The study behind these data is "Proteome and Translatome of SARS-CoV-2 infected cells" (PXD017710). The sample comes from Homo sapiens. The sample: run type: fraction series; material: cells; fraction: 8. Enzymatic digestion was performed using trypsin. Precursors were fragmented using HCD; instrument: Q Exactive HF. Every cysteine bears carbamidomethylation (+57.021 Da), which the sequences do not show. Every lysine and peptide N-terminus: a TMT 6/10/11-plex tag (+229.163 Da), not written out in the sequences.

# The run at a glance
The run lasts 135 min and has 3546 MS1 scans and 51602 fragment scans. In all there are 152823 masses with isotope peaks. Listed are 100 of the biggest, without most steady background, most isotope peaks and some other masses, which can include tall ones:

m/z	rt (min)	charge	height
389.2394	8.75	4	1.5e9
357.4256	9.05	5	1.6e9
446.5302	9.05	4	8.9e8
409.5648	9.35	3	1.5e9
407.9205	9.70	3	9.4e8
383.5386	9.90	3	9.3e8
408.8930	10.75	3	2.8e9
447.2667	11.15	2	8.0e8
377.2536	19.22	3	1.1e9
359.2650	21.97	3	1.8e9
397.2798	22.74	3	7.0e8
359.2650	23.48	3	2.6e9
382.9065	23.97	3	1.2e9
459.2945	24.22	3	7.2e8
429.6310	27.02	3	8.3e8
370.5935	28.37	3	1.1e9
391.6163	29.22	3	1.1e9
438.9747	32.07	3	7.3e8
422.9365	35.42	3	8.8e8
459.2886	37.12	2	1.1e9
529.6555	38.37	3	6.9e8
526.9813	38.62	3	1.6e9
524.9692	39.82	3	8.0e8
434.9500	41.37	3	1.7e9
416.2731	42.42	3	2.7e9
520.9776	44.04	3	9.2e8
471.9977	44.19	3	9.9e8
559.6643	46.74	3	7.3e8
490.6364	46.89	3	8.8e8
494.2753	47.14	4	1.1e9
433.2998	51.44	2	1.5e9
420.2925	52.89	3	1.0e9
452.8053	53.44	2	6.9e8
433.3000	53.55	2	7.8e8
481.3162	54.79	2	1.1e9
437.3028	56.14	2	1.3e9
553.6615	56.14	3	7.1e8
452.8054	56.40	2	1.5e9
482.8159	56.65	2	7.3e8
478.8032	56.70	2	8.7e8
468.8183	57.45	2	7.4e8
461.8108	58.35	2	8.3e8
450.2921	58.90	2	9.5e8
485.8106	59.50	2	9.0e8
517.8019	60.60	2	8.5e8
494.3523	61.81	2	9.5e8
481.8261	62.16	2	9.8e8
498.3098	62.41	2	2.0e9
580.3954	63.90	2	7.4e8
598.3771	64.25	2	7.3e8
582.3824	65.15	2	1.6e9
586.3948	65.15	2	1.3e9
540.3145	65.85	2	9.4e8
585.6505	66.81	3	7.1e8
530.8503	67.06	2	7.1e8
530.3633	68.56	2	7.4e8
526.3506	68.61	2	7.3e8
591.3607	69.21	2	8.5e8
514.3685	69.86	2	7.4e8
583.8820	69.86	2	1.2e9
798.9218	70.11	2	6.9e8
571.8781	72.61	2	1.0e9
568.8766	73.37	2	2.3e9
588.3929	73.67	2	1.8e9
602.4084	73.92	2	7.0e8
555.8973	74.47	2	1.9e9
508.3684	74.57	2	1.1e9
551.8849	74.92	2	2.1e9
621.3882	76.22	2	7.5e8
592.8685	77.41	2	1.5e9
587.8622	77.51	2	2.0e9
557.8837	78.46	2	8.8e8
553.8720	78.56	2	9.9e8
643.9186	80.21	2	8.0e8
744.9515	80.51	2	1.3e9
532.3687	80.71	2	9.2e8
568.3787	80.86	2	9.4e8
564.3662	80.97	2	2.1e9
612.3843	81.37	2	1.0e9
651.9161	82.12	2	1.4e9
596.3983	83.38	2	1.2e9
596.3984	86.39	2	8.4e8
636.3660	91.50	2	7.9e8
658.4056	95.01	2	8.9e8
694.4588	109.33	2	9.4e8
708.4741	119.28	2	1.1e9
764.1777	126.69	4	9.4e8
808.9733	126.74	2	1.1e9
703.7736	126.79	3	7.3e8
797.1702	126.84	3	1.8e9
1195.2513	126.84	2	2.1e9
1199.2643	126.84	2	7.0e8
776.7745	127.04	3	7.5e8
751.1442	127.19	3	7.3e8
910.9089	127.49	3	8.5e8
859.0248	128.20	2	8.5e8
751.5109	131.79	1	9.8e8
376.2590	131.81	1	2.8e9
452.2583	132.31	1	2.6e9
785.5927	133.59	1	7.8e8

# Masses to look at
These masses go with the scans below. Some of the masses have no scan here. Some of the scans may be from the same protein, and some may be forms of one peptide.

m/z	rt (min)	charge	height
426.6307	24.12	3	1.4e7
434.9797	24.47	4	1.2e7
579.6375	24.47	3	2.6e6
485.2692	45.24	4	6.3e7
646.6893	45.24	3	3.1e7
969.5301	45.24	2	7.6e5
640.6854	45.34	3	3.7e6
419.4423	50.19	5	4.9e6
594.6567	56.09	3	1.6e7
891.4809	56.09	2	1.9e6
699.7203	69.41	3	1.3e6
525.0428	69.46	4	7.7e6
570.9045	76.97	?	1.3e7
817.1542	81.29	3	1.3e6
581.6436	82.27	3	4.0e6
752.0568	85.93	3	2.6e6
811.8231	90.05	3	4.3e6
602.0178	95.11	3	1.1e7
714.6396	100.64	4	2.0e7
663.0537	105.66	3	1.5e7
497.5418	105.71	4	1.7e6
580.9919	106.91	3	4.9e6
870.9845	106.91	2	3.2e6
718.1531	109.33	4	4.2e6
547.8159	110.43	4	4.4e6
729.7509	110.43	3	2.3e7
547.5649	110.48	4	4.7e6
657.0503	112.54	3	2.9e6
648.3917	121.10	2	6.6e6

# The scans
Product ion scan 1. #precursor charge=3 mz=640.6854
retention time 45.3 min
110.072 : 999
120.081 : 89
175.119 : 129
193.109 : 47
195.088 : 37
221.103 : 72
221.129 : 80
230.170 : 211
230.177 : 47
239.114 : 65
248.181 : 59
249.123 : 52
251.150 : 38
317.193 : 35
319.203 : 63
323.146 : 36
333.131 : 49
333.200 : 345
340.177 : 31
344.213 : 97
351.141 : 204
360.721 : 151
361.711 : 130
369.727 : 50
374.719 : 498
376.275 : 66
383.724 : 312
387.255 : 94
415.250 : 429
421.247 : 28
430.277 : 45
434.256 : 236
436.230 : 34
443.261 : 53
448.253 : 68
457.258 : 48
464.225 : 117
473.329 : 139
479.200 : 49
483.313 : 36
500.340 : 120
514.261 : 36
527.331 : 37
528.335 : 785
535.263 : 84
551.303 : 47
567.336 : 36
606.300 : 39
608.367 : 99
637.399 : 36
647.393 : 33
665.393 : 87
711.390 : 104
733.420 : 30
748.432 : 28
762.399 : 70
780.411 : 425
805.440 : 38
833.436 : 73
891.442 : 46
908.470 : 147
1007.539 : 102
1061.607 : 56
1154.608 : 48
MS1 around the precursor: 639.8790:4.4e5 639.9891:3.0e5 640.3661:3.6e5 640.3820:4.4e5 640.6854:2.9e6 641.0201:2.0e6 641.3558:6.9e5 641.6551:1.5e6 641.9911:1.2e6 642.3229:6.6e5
Possible sequences: {"NAIHTFVQS(-18.01)GSHLAAR": "very likely"}
Fragment ions: 110.072 [immonium H] | 528.335 [b3] | 374.719 [b5-H2O²⁺] | 415.250 [b2] | 780.411 [y8] | 333.200 [b4²⁺] | 383.724 [b5²⁺] | 230.170 [whole tag] | 351.141 [S(-18.01)GSH internal] | 908.470 [y9] | 175.119 [y1] | 500.340 [a3] | 711.390 [y7] | 1007.539 [y10] | 344.213 [b1] | 387.255 [a2] | 120.081 [immonium F] | 665.393 [b4] | 221.129 [TF-CO internal] | 221.103 [HT-H2O internal] | 762.399 [y8-H2O] | 448.253 [b6-H2O²⁺] | 239.114 [HT internal] | 249.123 [TF internal] | 457.258 [b6²⁺] | 1154.608 [y11] | 891.442 [y9-NH3] | 430.277 [y4] | 251.150 [IH internal] | 567.336 [y5] | 637.399 [a4] | 317.193 [y3] | 748.432 [b5-H2O]

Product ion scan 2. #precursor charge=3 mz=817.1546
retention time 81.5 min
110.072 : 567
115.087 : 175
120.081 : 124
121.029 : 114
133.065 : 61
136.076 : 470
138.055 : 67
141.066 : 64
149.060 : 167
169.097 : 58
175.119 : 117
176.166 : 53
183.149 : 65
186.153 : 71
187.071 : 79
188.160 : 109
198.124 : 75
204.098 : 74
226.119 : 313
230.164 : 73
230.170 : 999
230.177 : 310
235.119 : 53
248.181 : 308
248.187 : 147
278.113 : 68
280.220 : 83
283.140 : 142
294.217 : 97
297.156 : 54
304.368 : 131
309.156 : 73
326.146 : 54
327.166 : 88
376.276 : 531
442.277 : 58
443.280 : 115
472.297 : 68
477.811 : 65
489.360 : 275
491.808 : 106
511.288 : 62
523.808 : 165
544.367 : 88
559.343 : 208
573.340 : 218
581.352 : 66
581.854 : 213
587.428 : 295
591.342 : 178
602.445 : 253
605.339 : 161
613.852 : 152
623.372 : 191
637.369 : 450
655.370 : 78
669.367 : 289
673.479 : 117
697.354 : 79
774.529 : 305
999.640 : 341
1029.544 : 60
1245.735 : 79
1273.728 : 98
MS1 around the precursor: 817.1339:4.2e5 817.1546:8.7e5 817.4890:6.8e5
Possible sequences: {"KPM(+15.99)TNYQIPQTALLK": "near certain"}
Fragment ions: 230.170 [whole tag] | 376.276 [y1] | 136.076 [immonium Y] | 999.640 [y7] | 774.529 [y5] | 587.428 [b1] | 669.367 [b7²⁺] | 489.360 [y2] | 602.445 [y3] | 523.808 [b5²⁺] | 605.339 [b6²⁺] | 673.479 [y4] | 443.280 [y6-NH3²⁺] | 491.808 [y7-NH3²⁺] | 1273.728 [b7-CH4SO] | 294.217 [b1²⁺] | 327.166 [PQT internal] | 309.156 [PQT-H2O internal] | 511.288 [PQTAL internal]

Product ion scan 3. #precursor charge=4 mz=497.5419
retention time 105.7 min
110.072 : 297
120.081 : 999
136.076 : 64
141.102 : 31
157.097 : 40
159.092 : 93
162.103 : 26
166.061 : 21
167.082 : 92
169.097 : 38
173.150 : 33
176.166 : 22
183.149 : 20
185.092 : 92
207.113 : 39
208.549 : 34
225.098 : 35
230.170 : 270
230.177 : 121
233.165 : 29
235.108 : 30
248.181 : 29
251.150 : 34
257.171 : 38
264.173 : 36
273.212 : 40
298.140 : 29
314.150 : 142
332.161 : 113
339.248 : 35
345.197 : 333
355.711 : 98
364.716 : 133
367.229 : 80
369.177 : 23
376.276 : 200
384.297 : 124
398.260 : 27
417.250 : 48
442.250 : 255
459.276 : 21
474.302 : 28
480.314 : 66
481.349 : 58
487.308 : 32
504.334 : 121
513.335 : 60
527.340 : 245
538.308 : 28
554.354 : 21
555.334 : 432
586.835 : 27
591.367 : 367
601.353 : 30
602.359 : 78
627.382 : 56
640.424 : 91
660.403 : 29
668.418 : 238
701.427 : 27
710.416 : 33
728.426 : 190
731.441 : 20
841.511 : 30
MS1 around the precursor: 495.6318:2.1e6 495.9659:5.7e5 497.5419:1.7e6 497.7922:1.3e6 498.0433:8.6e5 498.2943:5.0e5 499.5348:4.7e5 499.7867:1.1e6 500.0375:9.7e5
Possible sequences: {"DPILFPSFIHSQK": "near certain"}
Fragment ions: 120.081 [immonium F] | 555.334 [b3] | 591.367 [y3] | 345.197 [b1] | 110.072 [immonium H] | 230.170 [whole tag] | 442.250 [b2] | 527.340 [a3] | 668.418 [b4] | 376.276 [y1] | 728.426 [y4] | 314.150 [FPS-H2O internal] | 364.716 [y4²⁺] | 504.334 [y2] | 332.161 [FPS internal] | 355.711 [y4-H2O²⁺] | 185.092 [PS internal] | 167.082 [PS-H2O internal] | 640.424 [a4] | 157.097 [PS-CO internal] | 207.113 [SF-CO internal] | 225.098 [HS internal] | 251.150 [IH internal] | 710.416 [y4-H2O] | 487.308 [y2-NH3] | 235.108 [SF internal] | 841.511 [y5] | 538.308 [y7²⁺] | 586.835 [y8²⁺]

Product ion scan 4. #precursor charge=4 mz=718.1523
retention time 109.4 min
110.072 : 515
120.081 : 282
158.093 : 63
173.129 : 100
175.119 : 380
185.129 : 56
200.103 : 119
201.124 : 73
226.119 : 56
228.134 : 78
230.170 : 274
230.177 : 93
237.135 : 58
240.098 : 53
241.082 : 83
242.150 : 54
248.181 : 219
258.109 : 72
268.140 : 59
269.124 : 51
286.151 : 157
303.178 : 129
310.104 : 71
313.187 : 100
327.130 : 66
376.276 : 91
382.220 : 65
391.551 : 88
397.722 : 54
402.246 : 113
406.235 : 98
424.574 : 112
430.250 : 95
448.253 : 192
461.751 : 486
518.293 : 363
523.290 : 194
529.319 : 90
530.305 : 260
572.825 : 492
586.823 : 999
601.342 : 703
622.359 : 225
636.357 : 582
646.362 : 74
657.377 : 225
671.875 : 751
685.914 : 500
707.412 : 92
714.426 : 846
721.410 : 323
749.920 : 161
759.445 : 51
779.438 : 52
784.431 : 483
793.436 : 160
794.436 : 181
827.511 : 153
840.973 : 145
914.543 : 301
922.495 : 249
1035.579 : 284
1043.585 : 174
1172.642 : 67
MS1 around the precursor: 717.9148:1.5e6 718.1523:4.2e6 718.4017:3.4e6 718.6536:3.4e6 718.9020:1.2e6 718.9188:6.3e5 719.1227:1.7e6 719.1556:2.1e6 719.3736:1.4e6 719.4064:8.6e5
Possible sequences: {"AEVQHQLHVAVGSLQESILAQVQR": "near certain"}
Fragment ions: 586.823 [b8²⁺] | 714.426 [y6] | 671.875 [b10²⁺] | 601.342 [y5] | 636.357 [b9²⁺] | 110.072 [immonium H] | 461.751 [b6²⁺] | 784.431 [b13-H2O²⁺] | 175.119 [y1] | 518.293 [b7²⁺] | 721.410 [b11²⁺] | 914.543 [y8] | 1035.579 [b7] | 230.170 [whole tag] | 530.305 [y4] | 922.495 [b6] | 657.377 [b4] | 448.253 [b10³⁺] | 794.436 [b5] | 1043.585 [y9] | 749.920 [b12²⁺] | 793.436 [b13²⁺] | 286.151 [y2-NH3] | 827.511 [y7] | 840.973 [b14-H2O²⁺] | 303.178 [y2] | 200.103 [AQ internal] | 402.246 [y3] | 424.574 [b9³⁺] | 173.129 [SL-CO internal] | 313.187 [LAQ internal] | 430.250 [b2] | 529.319 [b3] | 391.551 [b8³⁺] | 228.134 [VQ internal] | 201.124 [SL internal] | 258.109 [QE internal] | 1172.642 [b8] | 158.093 [y1-NH3] | 237.135 [HV internal] | 185.129 [LA internal] | 397.722 [b5²⁺] | 242.150 [QL internal] | 240.098 [QE-H2O internal]

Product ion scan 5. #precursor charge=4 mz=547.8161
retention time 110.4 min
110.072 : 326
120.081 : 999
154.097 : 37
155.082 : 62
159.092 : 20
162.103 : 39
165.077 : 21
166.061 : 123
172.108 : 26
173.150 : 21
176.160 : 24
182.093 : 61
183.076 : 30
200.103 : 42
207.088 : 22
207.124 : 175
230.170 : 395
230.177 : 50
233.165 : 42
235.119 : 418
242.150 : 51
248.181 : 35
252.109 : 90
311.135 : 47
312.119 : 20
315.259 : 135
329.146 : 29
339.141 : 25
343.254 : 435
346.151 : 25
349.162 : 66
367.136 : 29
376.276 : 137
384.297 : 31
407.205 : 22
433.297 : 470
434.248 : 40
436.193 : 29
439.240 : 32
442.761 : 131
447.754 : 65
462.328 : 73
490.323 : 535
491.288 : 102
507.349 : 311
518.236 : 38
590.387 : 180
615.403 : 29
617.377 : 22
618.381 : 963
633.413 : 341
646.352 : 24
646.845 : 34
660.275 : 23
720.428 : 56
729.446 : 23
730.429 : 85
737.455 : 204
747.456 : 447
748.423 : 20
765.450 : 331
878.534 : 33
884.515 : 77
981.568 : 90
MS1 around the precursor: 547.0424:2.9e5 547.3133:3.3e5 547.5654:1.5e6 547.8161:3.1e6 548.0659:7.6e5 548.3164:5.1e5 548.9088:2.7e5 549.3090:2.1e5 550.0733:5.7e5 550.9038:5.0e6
Possible sequences: {"LFQFLQAEPHNSLGK at M+1": "near certain"}
Fragment ions: 120.081 [immonium F] | 618.381 [b3] | 490.323 [b2] | 433.297 [y2] | 747.456 [y5] | 343.254 [b1] | 235.119 [PH internal] | 230.170 [whole tag] | 633.413 [y4] | 765.450 [b4] | 110.072 [immonium H] | 737.455 [a4] | 590.387 [a3] | 207.124 [PH-CO internal] | 376.276 [y1] | 315.259 [a1] | 442.761 [y6²⁺] | 491.288 [y7²⁺] | 252.109 [HN internal] | 981.568 [y7] | 730.429 [y5-NH3] | 884.515 [y6] | 462.328 [a2] | 349.162 [PHN internal] | 242.150 [LQ internal] | 311.135 [QAE-H2O internal] | 200.103 [QA internal] | 434.248 [y6-NH3²⁺] | 646.845 [y10-NH3²⁺] | 878.534 [b5] | 615.403 [y4-H2O] | 329.146 [QAE internal] | 436.193 [PHNS internal] | 172.108 [QA-CO internal] | 339.141 [HNS internal] | 646.352 [y10-H2O²⁺] | 729.446 [y5-H2O] | 748.423 [b4-NH3]

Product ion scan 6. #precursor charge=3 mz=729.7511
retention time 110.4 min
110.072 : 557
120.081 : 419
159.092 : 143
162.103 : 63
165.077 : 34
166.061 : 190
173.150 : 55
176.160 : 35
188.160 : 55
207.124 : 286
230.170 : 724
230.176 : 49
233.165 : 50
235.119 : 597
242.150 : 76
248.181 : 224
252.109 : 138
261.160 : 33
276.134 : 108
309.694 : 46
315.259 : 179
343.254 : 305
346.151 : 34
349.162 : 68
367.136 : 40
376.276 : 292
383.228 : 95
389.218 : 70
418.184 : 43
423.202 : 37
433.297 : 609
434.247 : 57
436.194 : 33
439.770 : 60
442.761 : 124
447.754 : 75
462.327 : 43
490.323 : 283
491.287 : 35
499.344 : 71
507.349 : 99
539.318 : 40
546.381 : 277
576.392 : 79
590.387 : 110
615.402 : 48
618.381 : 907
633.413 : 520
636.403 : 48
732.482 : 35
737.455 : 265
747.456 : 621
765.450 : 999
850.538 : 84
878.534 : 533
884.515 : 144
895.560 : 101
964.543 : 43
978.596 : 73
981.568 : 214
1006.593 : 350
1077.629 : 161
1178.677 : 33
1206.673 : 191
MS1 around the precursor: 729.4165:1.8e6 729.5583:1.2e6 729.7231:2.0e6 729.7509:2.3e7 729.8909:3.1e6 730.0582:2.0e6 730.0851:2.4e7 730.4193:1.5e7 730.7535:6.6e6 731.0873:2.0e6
Possible sequences: {"LFQFLQAEPHNSLGK": "near certain"}
Fragment ions: 765.450 [b4] | 618.381 [b3] | 230.170 [whole tag] | 747.456 [y5] | 433.297 [y2] | 235.119 [PH internal] | 110.072 [immonium H] | 878.534 [b5] | 633.413 [y4] | 120.081 [immonium F] | 1006.593 [b6] | 343.254 [b1] | 376.276 [y1] | 207.124 [PH-CO internal] | 490.323 [b2] | 546.381 [y3] | 737.455 [a4] | 981.568 [y7] | 1206.673 [b8] | 315.259 [a1] | 1077.629 [b7] | 884.515 [y6] | 252.109 [HN internal] | 442.761 [y6²⁺] | 590.387 [a3] | 276.134 [FQ internal] | 850.538 [a5] | 242.150 [LQ internal] | 978.596 [a6] | 389.218 [QFL internal] | 349.162 [PHN internal] | 434.247 [y6-NH3²⁺] | 233.165 [FL-CO internal] | 615.402 [y4-H2O] | 462.327 [a2] | 964.543 [y7-NH3] | 423.202 [FQF internal] | 491.287 [y7²⁺] | 261.160 [FL internal] | 1178.677 [a8] | 436.194 [PHNS internal]

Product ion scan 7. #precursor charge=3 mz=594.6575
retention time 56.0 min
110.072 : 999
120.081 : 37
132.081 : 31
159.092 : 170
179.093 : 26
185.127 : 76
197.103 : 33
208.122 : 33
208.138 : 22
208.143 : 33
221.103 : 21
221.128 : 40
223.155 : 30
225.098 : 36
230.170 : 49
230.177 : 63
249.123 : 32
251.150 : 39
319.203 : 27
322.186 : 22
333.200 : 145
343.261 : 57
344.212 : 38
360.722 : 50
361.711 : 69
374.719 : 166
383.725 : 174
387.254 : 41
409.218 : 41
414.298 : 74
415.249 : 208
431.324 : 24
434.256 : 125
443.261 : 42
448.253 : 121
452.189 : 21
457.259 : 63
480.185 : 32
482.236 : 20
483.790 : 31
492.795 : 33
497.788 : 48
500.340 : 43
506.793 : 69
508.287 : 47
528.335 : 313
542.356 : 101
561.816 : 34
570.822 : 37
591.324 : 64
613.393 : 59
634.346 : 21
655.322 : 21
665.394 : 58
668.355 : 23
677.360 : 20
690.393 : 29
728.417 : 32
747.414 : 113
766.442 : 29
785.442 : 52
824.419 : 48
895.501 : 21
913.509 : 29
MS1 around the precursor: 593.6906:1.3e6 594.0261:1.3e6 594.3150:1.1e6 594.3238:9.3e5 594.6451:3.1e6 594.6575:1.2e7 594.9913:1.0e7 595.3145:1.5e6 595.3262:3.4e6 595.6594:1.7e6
Relative to scan 1, the neutral mass is about 138.08 Da lighter. Recurring here: scan 1's b1, b2, b3, b4, b4²⁺, b5²⁺ and b6²⁺.
Possible sequences: {"NAIHTFVQSGSHLAA": "very likely"}
Fragment ions: 110.072 [immonium H] | 528.335 [b3] | 415.249 [b2] | 383.725 [b5²⁺] | 374.719 [b5-H2O²⁺] | 333.200 [b4²⁺] | 448.253 [b6-H2O²⁺] | 185.127 [AI internal] | 506.793 [b7²⁺] | 457.259 [b6²⁺] | 665.394 [b4] | 230.170 [whole tag] | 497.788 [b7-H2O²⁺] | 500.340 [a3] | 387.254 [a2] | 409.218 [SHLA internal] | 221.128 [TF-CO internal] | 251.150 [IH internal] | 344.212 [b1] | 570.822 [b8²⁺] | 120.081 [immonium F] | 225.098 [SH internal] | 561.816 [b8-H2O²⁺] | 197.103 [SH-CO internal] | 249.123 [TF internal] | 223.155 [IH-CO internal] | 913.509 [b6] | 766.442 [b5] | 322.186 [AIH internal] | 895.501 [b6-H2O] | 677.360 [b11-H2O²⁺]

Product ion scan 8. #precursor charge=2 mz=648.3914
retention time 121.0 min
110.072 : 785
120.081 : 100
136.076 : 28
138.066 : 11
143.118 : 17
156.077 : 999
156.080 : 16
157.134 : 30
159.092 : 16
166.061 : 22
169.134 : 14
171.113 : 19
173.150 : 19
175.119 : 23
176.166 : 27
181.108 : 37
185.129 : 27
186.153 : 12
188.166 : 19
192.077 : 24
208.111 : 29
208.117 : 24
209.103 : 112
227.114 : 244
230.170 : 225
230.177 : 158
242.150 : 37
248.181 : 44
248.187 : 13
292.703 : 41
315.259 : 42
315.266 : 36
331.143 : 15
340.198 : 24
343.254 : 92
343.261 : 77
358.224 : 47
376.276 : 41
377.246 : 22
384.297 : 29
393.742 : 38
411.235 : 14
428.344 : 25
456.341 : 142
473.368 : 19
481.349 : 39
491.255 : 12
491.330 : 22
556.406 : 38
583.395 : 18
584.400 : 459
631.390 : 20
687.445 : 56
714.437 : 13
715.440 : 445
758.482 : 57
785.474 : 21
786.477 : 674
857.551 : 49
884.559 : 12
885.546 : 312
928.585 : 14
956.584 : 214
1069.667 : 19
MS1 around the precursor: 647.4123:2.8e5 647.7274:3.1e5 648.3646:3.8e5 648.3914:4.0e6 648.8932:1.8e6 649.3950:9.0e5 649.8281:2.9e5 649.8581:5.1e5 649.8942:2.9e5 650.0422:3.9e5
Possible sequences: {"LIQMAVALAH": "near certain"}
Fragment ions: 156.077 [y1] | 110.072 [immonium H] | 786.477 [b5] | 584.400 [b3] | 715.440 [b4] | 885.546 [b6] | 227.114 [y2] | 230.170 [whole tag] | 956.584 [b7] | 456.341 [b2] | 209.103 [y2-H2O] | 343.254 [b1] | 758.482 [a5] | 687.445 [a4] | 857.551 [a6] | 315.259 [a1] | 556.406 [a3] | 242.150 [IQ internal] | 157.134 [AL-CO internal] | 185.129 [AL internal] | 428.344 [a2] | 340.198 [y3] | 1069.667 [b8] | 171.113 [AV internal] | 143.118 [AV-CO internal] | 331.143 [QMA internal] | 411.235 [y4] | 928.585 [a7] | 138.066 [y1-H2O]

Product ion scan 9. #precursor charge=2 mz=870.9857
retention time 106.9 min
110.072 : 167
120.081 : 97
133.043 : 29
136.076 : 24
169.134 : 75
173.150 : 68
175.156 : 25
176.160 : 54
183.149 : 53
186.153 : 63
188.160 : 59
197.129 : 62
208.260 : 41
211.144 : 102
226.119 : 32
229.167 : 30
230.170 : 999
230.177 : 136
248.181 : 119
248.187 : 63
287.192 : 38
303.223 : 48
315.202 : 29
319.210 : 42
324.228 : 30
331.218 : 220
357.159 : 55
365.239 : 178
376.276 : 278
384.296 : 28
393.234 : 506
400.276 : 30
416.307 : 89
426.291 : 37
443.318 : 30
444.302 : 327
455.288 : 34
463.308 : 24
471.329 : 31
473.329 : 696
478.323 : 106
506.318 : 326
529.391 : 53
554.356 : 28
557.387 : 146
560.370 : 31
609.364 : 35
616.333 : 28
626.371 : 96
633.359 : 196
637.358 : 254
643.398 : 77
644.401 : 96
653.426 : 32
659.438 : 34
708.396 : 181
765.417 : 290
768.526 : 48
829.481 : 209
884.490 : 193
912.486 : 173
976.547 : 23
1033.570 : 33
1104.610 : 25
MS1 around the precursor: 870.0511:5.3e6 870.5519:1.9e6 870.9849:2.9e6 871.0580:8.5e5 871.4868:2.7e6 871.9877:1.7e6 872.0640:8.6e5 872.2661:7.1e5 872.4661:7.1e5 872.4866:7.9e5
Possible sequences: {"YIMAGFPVCPK": "near certain"}
Fragment ions: 230.170 [whole tag] | 473.329 [y2] | 393.234 [b1] | 506.318 [b2] | 765.417 [b5] | 376.276 [y1] | 637.358 [b3] | 829.481 [y5] | 633.359 [y3] | 884.490 [a6] | 708.396 [b4] | 365.239 [a1] | 912.486 [b6] | 478.323 [a2] | 120.081 [immonium F] | 169.134 [PV-CO internal] | 197.129 [PV internal] | 357.159 [PVC internal] | 609.364 [a3] | 1033.570 [y7] | 133.043 [immonium C(cam)] | 616.333 [y3-NH3] | 1104.610 [y8] | 136.076 [immonium Y] | 976.547 [y6]

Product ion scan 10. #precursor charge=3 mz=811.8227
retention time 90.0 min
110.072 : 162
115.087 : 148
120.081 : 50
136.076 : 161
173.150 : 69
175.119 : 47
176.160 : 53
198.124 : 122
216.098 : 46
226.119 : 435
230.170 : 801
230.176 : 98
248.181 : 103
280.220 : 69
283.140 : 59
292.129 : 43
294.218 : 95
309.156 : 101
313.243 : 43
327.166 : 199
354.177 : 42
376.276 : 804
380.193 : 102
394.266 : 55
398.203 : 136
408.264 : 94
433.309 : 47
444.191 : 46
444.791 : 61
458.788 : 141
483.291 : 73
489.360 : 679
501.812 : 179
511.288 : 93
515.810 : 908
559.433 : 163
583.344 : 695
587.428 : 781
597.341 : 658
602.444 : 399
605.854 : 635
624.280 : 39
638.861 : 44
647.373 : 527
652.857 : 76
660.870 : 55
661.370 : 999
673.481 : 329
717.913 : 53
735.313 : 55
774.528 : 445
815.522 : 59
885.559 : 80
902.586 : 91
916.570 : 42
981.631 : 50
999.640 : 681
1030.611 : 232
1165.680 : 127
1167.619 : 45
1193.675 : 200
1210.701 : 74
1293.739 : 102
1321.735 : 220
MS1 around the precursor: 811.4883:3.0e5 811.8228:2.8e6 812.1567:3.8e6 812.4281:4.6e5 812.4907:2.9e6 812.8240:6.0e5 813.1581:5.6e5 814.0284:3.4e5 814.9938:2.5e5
Compared with scan 2, this peptide measures about 16.00 Da lighter. Recurring here: that scan's b1, b1²⁺, y1, y2, y3, y4, y5 and y7. Shifted by that mass, divided by the ion's charge: scan 2's b5²⁺ to 515.810, b6²⁺ to 597.341, b7²⁺ to 661.370.
Possible sequences: {"KPMTNYQIPQTALLK": "near certain"}
Fragment ions: 661.370 [b7²⁺] | 515.810 [b5²⁺] | 376.276 [y1] | 230.170 [whole tag] | 587.428 [b1] | 999.640 [y7] | 489.360 [y2] | 597.341 [b6²⁺] | 774.528 [y5] | 226.119 [PQ internal] | 602.444 [y3] | 673.481 [y4] | 1030.611 [b5] | 1321.735 [b7] | 1193.675 [b6] | 327.166 [PQT internal] | 559.433 [a1] | 136.076 [immonium Y] | 458.788 [b4²⁺] | 398.203 [PQTA internal] | 1165.680 [a6] | 198.124 [PQ-CO internal] | 1293.739 [a7] | 309.156 [PQT-H2O internal] | 294.218 [b1²⁺] | 408.264 [b3²⁺] | 511.288 [PQTAL internal] | 902.586 [y6] | 885.559 [y6-NH3] | 652.857 [b7-NH3²⁺] | 815.522 [b3] | 735.313 [PMTNYQ internal] | 717.913 [b8²⁺] | 981.631 [y7-H2O] | 216.098 [TN internal] | 444.191 [PMTN internal] | 292.129 [YQ internal] | 916.570 [b4]

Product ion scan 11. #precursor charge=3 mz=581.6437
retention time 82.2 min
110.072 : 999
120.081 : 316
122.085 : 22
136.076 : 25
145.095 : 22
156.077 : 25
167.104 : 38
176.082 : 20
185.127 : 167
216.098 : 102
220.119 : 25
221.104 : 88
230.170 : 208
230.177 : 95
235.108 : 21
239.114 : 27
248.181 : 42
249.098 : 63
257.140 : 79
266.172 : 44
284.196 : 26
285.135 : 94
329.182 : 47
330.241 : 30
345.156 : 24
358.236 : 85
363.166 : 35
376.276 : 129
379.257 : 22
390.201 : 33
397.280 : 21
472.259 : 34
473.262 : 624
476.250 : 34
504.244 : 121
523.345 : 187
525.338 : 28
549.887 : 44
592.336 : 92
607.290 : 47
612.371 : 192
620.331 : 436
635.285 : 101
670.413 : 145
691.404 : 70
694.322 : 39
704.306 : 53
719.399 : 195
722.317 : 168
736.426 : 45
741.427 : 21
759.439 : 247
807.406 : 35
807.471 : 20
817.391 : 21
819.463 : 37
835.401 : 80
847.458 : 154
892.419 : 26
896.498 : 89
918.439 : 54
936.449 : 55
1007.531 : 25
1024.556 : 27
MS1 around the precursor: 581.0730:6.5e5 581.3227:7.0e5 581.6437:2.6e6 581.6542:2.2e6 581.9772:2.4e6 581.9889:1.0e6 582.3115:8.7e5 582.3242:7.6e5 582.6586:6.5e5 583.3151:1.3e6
Possible sequences: {"CNMSLTHFFK": "near certain"}
Fragment ions: 110.072 [immonium H] | 120.081 [immonium F] | 230.170 [whole tag] | 523.345 [y2] | 722.317 [b4] | 670.413 [y3] | 376.276 [y1] | 504.244 [b2] | 635.285 [b3] | 285.135 [HF internal] | 221.104 [TH-H2O internal] | 835.401 [b5] | 257.140 [HF-CO internal] | 936.449 [b6] | 918.439 [b6-H2O] | 704.306 [b4-H2O] | 607.290 [a3] | 694.322 [a4] | 807.406 [a5] | 476.250 [a2] | 390.201 [b1] | 239.114 [TH internal] | 817.391 [b5-H2O] | 807.471 [y4]

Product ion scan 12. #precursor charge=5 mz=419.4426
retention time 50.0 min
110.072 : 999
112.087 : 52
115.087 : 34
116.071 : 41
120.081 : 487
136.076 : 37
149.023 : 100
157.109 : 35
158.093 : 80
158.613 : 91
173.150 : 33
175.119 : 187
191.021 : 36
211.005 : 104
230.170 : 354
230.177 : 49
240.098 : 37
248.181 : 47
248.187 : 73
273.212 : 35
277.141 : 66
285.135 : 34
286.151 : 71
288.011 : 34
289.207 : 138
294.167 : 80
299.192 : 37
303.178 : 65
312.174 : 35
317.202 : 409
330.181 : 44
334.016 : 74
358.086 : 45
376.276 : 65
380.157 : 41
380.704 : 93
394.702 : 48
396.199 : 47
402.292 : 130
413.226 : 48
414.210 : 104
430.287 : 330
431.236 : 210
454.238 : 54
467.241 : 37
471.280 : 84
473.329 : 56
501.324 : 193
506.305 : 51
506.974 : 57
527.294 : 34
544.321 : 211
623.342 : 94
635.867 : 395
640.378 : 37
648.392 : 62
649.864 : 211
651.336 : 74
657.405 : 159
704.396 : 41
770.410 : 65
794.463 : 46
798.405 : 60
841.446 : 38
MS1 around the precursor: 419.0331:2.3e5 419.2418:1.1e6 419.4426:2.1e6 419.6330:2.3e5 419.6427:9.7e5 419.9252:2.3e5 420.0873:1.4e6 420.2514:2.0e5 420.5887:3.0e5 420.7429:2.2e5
Possible sequences: {"SLAFHRPPYHLLQQR at M+1": "near certain"}
Fragment ions: 110.072 [immonium H] | 120.081 [immonium F] | 317.202 [b1] | 230.170 [whole tag] | 430.287 [b2] | 544.321 [y4] | 649.864 [b9²⁺] | 431.236 [y3] | 501.324 [b3] | 175.119 [y1] | 657.405 [y5] | 289.207 [a1] | 402.292 [a2] | 414.210 [y3-NH3] | 471.280 [b6²⁺] | 294.167 [HR internal] | 158.093 [y1-NH3] | 286.151 [y2-NH3] | 303.178 [y2] | 648.392 [b4] | 473.329 [a3] | 112.087 [immonium R-NH3] | 413.226 [y3-H2O] | 794.463 [y6] | 640.378 [y5-NH3] | 136.076 [immonium Y] | 157.109 [y1-H2O] | 527.294 [y4-NH3] | 285.135 [FH internal]

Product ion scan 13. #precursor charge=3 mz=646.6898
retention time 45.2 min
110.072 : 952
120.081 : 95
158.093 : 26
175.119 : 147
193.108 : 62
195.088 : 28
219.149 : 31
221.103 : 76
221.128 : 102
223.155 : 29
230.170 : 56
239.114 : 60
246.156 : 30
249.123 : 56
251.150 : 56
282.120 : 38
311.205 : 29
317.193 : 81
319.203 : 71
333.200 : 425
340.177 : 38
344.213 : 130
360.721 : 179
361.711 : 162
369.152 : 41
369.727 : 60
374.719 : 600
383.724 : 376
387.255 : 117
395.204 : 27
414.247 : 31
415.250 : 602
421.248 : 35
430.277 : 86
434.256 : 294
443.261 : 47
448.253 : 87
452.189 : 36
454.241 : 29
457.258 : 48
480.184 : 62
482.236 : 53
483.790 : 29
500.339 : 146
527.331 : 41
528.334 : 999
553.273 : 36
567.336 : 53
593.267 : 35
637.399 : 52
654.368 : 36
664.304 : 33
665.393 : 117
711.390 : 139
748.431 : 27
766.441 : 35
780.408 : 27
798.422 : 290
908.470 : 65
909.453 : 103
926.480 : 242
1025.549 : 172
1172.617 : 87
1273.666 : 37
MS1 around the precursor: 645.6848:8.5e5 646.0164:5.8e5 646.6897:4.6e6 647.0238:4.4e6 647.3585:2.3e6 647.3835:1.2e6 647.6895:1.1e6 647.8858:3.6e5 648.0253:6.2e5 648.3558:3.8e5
Relative to scan 1, this peptide measures about 18.01 Da heavier. Recurring here: that scan's b4²⁺, b5²⁺, b6²⁺, y1, y3, y4, y5 and y7. Shifted by that mass: scan 1's y8 to 798.422, y9 to 926.480, y10 to 1025.549, y11 to 1172.617.
Possible sequences: {"NAIHTFVQSGSHLAAR": "near certain"}
Fragment ions: 528.334 [b3] | 110.072 [immonium H] | 415.250 [b2] | 374.719 [b5-H2O²⁺] | 333.200 [b4²⁺] | 383.724 [b5²⁺] | 798.422 [y8] | 926.480 [y9] | 1025.549 [y10] | 175.119 [y1] | 500.339 [a3] | 711.390 [y7] | 344.213 [b1] | 387.255 [a2] | 665.393 [b4] | 909.453 [y9-NH3] | 221.128 [TF-CO internal] | 120.081 [immonium F] | 1172.617 [y11] | 448.253 [b6-H2O²⁺] | 430.277 [y4] | 317.193 [y3] | 221.103 [HT-H2O internal] | 908.470 [y9-H2O] | 239.114 [HT internal] | 251.150 [IH internal] | 230.170 [whole tag] | 249.123 [TF internal] | 567.336 [y5] | 637.399 [a4] | 457.258 [b6²⁺] | 369.152 [SGSH internal] | 282.120 [GSH internal] | 1273.666 [y12] | 654.368 [y6] | 766.441 [b5] | 246.156 [y2] | 223.155 [IH-CO internal] | 748.431 [b5-H2O] | 780.408 [y8-H2O] | 395.204 [GSHL internal] | 158.093 [y1-NH3]

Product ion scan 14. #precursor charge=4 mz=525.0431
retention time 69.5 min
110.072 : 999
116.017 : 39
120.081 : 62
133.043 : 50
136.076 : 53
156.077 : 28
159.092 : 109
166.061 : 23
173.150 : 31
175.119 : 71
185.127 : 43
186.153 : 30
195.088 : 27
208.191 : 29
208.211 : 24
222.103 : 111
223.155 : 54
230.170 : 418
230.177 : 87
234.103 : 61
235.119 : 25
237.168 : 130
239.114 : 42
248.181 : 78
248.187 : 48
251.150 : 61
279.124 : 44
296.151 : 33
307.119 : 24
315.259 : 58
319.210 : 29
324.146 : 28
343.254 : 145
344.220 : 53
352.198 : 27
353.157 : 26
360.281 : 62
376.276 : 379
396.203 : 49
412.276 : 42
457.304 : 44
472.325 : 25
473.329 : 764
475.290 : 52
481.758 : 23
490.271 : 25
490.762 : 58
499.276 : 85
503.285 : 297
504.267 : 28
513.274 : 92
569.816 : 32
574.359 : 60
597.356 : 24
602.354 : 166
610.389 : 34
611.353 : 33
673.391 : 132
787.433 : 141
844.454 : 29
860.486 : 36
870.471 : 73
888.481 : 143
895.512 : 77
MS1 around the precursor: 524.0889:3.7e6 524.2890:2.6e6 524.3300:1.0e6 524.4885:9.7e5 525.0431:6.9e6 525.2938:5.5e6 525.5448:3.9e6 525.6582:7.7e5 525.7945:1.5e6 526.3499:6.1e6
Possible sequences: {"ICVANTHLYWHPK": "near certain"}
Fragment ions: 110.072 [immonium H] | 473.329 [y2] | 230.170 [whole tag] | 376.276 [y1] | 503.285 [b2] | 602.354 [b3] | 343.254 [b1] | 888.481 [b6] | 787.433 [b5] | 673.391 [b4] | 237.168 [y2²⁺] | 159.092 [immonium W] | 513.274 [b7²⁺] | 499.276 [y10³⁺] | 870.471 [b6-H2O] | 251.150 [HL internal] | 574.359 [a3] | 315.259 [a1] | 223.155 [HL-CO internal] | 136.076 [immonium Y] | 475.290 [a2] | 133.043 [immonium C(cam)] | 239.114 [TH internal] | 860.486 [a6] | 610.389 [y3] | 296.151 [WH-CO internal] | 569.816 [b8²⁺] | 504.267 [b7-H2O²⁺] | 324.146 [WH internal] | 352.198 [THL internal] | 353.157 [NTH internal] | 235.119 [HP internal]

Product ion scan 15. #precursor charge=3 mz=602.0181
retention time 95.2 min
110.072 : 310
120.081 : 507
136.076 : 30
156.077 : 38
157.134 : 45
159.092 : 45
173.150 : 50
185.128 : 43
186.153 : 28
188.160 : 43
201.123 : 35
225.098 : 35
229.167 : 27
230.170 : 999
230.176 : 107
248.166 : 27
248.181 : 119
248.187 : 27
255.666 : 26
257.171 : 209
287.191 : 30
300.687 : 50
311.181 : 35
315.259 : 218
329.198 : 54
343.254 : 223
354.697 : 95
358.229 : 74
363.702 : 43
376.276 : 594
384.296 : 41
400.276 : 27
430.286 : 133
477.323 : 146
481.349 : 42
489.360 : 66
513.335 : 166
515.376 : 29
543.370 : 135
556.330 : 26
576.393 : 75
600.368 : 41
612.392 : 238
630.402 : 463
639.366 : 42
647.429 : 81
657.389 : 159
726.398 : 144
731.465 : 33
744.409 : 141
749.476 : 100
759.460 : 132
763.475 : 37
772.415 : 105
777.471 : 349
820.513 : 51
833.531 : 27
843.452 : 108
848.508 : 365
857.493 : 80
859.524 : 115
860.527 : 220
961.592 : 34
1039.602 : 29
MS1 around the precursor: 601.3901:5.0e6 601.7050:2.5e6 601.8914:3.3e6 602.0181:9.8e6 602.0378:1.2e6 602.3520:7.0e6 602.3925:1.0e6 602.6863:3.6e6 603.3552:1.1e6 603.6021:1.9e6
Possible sequences: {"LSLSFALADGSHK": "near certain"}
Fragment ions: 230.170 [whole tag] | 376.276 [y1] | 120.081 [immonium F] | 630.402 [b4] | 848.508 [b6] | 777.471 [b5] | 110.072 [immonium H] | 612.392 [b4-H2O] | 343.254 [b1] | 315.259 [a1] | 257.171 [y2²⁺] | 513.335 [y2] | 657.389 [y4] | 543.370 [b3] | 430.286 [b2] | 759.460 [b5-H2O] | 843.452 [y6] | 772.415 [y5] | 749.476 [a5] | 329.198 [y4²⁺] | 820.513 [a6] | 300.687 [y3²⁺] | 157.134 [AL-CO internal] | 185.128 [AL internal] | 600.368 [y3] | 225.098 [SH internal] | 201.123 [SL internal] | 961.592 [b7] | 515.376 [a3]

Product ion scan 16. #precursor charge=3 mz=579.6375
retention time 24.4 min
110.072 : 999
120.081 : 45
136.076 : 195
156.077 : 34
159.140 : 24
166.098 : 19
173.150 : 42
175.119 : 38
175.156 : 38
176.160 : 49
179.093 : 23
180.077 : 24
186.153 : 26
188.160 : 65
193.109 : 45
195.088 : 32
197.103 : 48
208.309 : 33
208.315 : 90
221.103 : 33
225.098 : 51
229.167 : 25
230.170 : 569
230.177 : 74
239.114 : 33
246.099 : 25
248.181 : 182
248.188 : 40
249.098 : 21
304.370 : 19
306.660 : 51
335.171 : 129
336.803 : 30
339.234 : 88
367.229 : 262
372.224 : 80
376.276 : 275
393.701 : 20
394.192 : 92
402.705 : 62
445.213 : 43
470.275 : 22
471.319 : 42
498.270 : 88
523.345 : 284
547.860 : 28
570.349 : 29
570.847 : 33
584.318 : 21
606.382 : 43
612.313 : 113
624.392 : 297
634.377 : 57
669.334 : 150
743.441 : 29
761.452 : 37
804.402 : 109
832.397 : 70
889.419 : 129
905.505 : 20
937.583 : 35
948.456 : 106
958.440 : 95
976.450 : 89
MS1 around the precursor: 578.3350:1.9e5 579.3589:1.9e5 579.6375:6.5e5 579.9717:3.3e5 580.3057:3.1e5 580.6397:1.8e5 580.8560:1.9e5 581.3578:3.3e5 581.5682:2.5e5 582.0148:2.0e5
Possible sequences: {"HMNGYGSHTFK": "near certain"}
Fragment ions: 110.072 [immonium H] | 230.170 [whole tag] | 624.392 [y3] | 523.345 [y2] | 376.276 [y1] | 367.229 [b1] | 136.076 [immonium Y] | 669.334 [b4] | 889.419 [b6] | 335.171 [b4²⁺] | 612.313 [b3] | 804.402 [a5] | 948.456 [a7] | 958.440 [b7-H2O] | 976.450 [b7] | 498.270 [b2] | 339.234 [a1] | 372.224 [y4-H2O²⁺] | 832.397 [b5] | 306.660 [b3²⁺] | 225.098 [SH internal] | 197.103 [SH-CO internal] | 120.081 [immonium F] | 606.382 [y3-H2O] | 445.213 [b6²⁺] | 761.452 [y4] | 221.103 [HT-H2O internal] | 239.114 [HT internal] | 743.441 [y4-H2O] | 470.275 [a2] | 584.318 [a3] | 905.505 [y6]

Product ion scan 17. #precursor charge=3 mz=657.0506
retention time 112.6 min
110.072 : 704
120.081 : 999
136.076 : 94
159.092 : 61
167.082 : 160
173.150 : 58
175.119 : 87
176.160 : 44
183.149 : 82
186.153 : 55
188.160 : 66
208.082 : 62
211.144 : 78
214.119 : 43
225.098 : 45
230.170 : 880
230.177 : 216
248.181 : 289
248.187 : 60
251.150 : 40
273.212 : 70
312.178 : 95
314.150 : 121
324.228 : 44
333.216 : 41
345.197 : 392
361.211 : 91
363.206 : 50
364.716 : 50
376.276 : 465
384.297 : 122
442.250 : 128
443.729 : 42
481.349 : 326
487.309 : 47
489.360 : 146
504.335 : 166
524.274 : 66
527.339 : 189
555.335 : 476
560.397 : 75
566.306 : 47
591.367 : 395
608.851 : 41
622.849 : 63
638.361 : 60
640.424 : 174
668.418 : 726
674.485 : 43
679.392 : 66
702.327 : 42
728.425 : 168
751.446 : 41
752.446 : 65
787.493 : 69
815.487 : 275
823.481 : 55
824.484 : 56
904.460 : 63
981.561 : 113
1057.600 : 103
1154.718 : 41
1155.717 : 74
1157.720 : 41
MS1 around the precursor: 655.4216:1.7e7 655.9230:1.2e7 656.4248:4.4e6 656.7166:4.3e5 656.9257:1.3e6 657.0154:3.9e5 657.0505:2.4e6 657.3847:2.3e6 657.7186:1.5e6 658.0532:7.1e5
Compared with scan 3, this peptide measures about 18.01 Da lighter. The peaks in common include scan 3's b2, b3, b4, y1, y2, y3, y4 and y4²⁺.
Possible sequences: {"DPILFPS(-18.01)FIHSQK": "very likely"}
Fragment ions: 120.081 [immonium F] | 230.170 [whole tag] | 668.418 [b4] | 110.072 [immonium H] | 555.335 [b3] | 376.276 [y1] | 591.367 [y3] | 345.197 [b1] | 815.487 [b5] | 527.339 [a3] | 640.424 [a4] | 728.425 [y4] | 504.335 [y2] | 167.082 [PS(-18.01) internal] | 442.250 [b2] | 314.150 [FPS(-18.01) internal] | 981.561 [b7] | 1057.600 [y7] | 183.149 [PI-CO internal] | 211.144 [PI internal] | 787.493 [a5] | 824.484 [y5-NH3] | 364.716 [y4²⁺] | 487.309 [y2-NH3] | 225.098 [HS internal] | 324.228 [PIL internal] | 251.150 [IH internal]

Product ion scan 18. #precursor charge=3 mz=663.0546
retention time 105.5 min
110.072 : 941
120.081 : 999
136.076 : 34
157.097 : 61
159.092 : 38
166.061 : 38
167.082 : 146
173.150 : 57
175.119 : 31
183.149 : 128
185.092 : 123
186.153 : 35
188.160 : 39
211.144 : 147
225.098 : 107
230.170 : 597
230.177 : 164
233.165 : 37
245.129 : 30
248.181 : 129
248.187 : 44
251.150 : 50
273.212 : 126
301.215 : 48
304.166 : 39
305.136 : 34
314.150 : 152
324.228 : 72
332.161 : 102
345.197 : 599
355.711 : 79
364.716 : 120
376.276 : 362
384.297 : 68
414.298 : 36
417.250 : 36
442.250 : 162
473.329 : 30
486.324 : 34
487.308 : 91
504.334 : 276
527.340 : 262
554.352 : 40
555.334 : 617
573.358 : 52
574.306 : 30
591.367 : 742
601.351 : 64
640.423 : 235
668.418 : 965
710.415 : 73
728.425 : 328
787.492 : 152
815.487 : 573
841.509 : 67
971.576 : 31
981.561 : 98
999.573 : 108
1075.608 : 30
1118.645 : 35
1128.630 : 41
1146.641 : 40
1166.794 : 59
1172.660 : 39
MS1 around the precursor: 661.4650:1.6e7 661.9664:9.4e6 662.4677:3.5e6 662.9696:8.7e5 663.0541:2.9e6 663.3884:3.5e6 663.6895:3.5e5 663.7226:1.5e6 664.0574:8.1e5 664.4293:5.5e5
The same neutral mass as scan 3, at another charge and at about the same time. The peaks in common include that scan's b3, b4, y1, y2, y3, y4, y4²⁺ and y5.
Possible sequences: {"DPILFPSFIHSQK": "near certain"}
Fragment ions: 120.081 [immonium F] | 668.418 [b4] | 110.072 [immonium H] | 591.367 [y3] | 555.334 [b3] | 345.197 [b1] | 230.170 [whole tag] | 815.487 [b5] | 376.276 [y1] | 728.425 [y4] | 504.334 [y2] | 527.340 [a3] | 640.423 [a4] | 442.250 [b2] | 787.492 [a5] | 314.150 [FPS-H2O internal] | 211.144 [PI internal] | 167.082 [PS-H2O internal] | 183.149 [PI-CO internal] | 185.092 [PS internal] | 364.716 [y4²⁺] | 999.573 [b7] | 225.098 [HS internal] | 332.161 [FPS internal] | 981.561 [b7-H2O] | 487.308 [y2-NH3] | 355.711 [y4-H2O²⁺] | 710.415 [y4-H2O] | 324.228 [PIL internal] | 841.509 [y5] | 157.097 [PS-CO internal] | 573.358 [y3-H2O] | 251.150 [IH internal] | 1128.630 [b8-H2O] | 1146.641 [b8] | 1172.660 [y8] | 1118.645 [a8] | 486.324 [y2-H2O] | 971.576 [a7] | 1075.608 [y7] | 245.129 [FP internal]

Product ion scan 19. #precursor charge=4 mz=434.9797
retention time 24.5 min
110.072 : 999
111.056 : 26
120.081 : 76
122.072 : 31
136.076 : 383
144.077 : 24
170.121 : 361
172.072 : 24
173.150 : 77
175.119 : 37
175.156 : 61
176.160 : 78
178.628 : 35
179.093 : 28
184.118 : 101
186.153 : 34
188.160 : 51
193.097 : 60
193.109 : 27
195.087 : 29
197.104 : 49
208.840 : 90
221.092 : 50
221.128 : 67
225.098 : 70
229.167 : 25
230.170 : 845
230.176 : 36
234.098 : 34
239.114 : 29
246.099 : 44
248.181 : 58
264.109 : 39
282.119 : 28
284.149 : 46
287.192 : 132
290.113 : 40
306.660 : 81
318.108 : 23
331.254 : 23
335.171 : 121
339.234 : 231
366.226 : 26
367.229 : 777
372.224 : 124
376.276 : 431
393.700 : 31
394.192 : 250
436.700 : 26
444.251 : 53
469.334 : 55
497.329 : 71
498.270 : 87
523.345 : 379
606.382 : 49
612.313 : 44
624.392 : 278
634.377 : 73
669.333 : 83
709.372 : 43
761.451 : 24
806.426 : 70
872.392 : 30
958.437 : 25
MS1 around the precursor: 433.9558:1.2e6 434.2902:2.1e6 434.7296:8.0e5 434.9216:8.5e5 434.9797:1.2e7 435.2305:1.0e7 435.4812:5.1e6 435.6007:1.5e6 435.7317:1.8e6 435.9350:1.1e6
Same neutral mass as scan 16, in a different charge state and at about the same time. The peaks in common include that scan's b3, b3²⁺, b4, b4²⁺, y1, y2, y3 and y4.
Possible sequences: {"HMNGYGSHTFK": "near certain"}
Fragment ions: 110.072 [immonium H] | 230.170 [whole tag] | 367.229 [b1] | 376.276 [y1] | 136.076 [immonium Y] | 523.345 [y2] | 624.392 [y3] | 339.234 [a1] | 372.224 [y4-H2O²⁺] | 335.171 [b4²⁺] | 184.118 [b1²⁺] | 498.270 [b2] | 669.333 [b4] | 306.660 [b3²⁺] | 120.081 [immonium F] | 225.098 [SH internal] | 193.097 [GY-CO internal] | 444.251 [y6-H2O²⁺] | 221.092 [GY internal] | 197.104 [SH-CO internal] | 606.382 [y3-H2O] | 612.313 [b3] | 264.109 [GSH-H2O internal] | 872.392 [b6-NH3] | 239.114 [HT internal] | 282.119 [GSH internal] | 436.700 [b6-NH3²⁺] | 958.437 [b7-H2O] | 172.072 [NG internal] | 144.077 [NG-CO internal] | 761.451 [y4]

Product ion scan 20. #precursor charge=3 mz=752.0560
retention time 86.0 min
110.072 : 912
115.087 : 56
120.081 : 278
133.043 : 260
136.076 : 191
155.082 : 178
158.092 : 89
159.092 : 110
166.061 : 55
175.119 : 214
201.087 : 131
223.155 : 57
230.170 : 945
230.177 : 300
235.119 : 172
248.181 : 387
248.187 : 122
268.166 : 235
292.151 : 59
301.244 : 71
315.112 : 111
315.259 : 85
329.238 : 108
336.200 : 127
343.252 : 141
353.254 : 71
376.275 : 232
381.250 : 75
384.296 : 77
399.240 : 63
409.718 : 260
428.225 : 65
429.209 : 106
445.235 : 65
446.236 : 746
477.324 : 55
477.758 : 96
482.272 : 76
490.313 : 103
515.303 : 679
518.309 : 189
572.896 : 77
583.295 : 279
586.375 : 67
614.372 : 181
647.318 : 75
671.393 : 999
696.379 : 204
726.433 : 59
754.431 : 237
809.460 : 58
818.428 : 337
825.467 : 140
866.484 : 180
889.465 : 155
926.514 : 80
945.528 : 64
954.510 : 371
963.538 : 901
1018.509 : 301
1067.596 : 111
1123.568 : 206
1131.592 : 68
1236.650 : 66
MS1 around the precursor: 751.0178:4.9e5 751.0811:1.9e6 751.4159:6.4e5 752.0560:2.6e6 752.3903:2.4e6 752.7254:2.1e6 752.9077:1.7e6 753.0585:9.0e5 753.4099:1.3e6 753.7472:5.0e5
Possible sequences: {"LGDVGM(+15.99)AELCPGLLHPSSR": "near certain"}
Fragment ions: 671.393 [b5] | 230.170 [whole tag] | 110.072 [immonium H] | 963.538 [y9] | 446.236 [y4] | 515.303 [b3] | 954.510 [b8-CH4SO] | 818.428 [b6] | 1018.509 [b8] | 583.295 [y5] | 133.043 [immonium C(cam)] | 754.431 [b6-CH4SO] | 268.166 [PGL internal] | 175.119 [y1] | 1123.568 [y10] | 696.379 [y6] | 518.309 [PGLLH internal] | 614.372 [b4] | 866.484 [y8] | 155.082 [PG internal] | 235.119 [HP internal] | 889.465 [b7] | 343.252 [b1] | 825.467 [b7-CH4SO] | 201.087 [AE internal] | 315.112 [CPG internal] | 1067.596 [b9-CH4SO] | 429.209 [y4-NH3] | 158.092 [y1-NH3] | 315.259 [a1] | 482.272 [y9²⁺] | 381.250 [PGLL internal] | 1131.592 [b9] | 586.375 [a4] | 1236.650 [y11] | 428.225 [y4-H2O] | 945.528 [y9-H2O] | 292.151 [y5²⁺] | 809.460 [y7]

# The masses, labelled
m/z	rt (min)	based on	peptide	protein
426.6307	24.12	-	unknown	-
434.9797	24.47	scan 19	HMNGYGSHTFK	CAT
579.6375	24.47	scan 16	HMNGYGSHTFK	CAT
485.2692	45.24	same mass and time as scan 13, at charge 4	NAIHTFVQSGSHLAAR	CAT
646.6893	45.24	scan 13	NAIHTFVQSGSHLAAR	CAT
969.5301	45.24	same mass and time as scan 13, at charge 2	NAIHTFVQSGSHLAAR	CAT
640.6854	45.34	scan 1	NAIHTFVQS(-18.01)GSHLAAR	CAT
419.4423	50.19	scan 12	SLAFHRPPYHLLQQR at M+1	EDC4
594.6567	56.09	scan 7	NAIHTFVQSGSHLAA	CAT
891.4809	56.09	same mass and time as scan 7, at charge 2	NAIHTFVQSGSHLAA	CAT
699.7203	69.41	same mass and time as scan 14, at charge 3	ICVANTHLYWHPK	PDE12
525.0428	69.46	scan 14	ICVANTHLYWHPK	PDE12
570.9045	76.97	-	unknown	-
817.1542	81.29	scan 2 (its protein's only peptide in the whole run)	KPM(+15.99)TNYQIPQTALLK	VPS52 (rests on one peptide)
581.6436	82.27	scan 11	CNMSLTHFFK	PDE12
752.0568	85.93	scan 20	LGDVGM(+15.99)AELCPGLLHPSSR	RNH1
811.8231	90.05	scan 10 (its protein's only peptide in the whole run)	KPMTNYQIPQTALLK	VPS52 (rests on one peptide)
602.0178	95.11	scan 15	LSLSFALADGSHK	PDE12
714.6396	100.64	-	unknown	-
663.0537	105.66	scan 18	DPILFPSFIHSQK	CAT
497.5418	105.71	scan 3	DPILFPSFIHSQK	CAT
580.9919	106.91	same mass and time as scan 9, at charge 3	YIMAGFPVCPK	PDE12
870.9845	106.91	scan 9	YIMAGFPVCPK	PDE12
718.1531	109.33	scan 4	AEVQHQLHVAVGSLQESILAQVQR	EDC4
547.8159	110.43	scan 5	LFQFLQAEPHNSLGK at M+1	EDC4
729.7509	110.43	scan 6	LFQFLQAEPHNSLGK	EDC4
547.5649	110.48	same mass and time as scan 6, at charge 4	LFQFLQAEPHNSLGK	EDC4
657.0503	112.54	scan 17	DPILFPS(-18.01)FIHSQK	CAT
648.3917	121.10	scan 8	LIQMAVALAH	PDE12

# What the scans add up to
- Scans 1, 3, 7, 13, 16, 17, 18 and 19: 4 peptides of Catalase (CAT, P04040). These scans cover residues 157-169, 211-221 and 507-522 of its 527 residues.
- Scans 4, 5, 6 and 12: 3 peptides of Enhancer of mRNA-decapping protein 4 (EDC4, Q6P2E9). These scans cover residues 855-869, 1198-1221 and 1369-1383 of its 1401 residues.
- Scans 8, 9, 11, 14 and 15: 5 peptides of 2',5'-phosphodiesterase 12 (PDE12, Q6L8Q7). These scans cover residues 49-61, 172-182, 450-462, 468-477 and 530-539 of its 609 residues.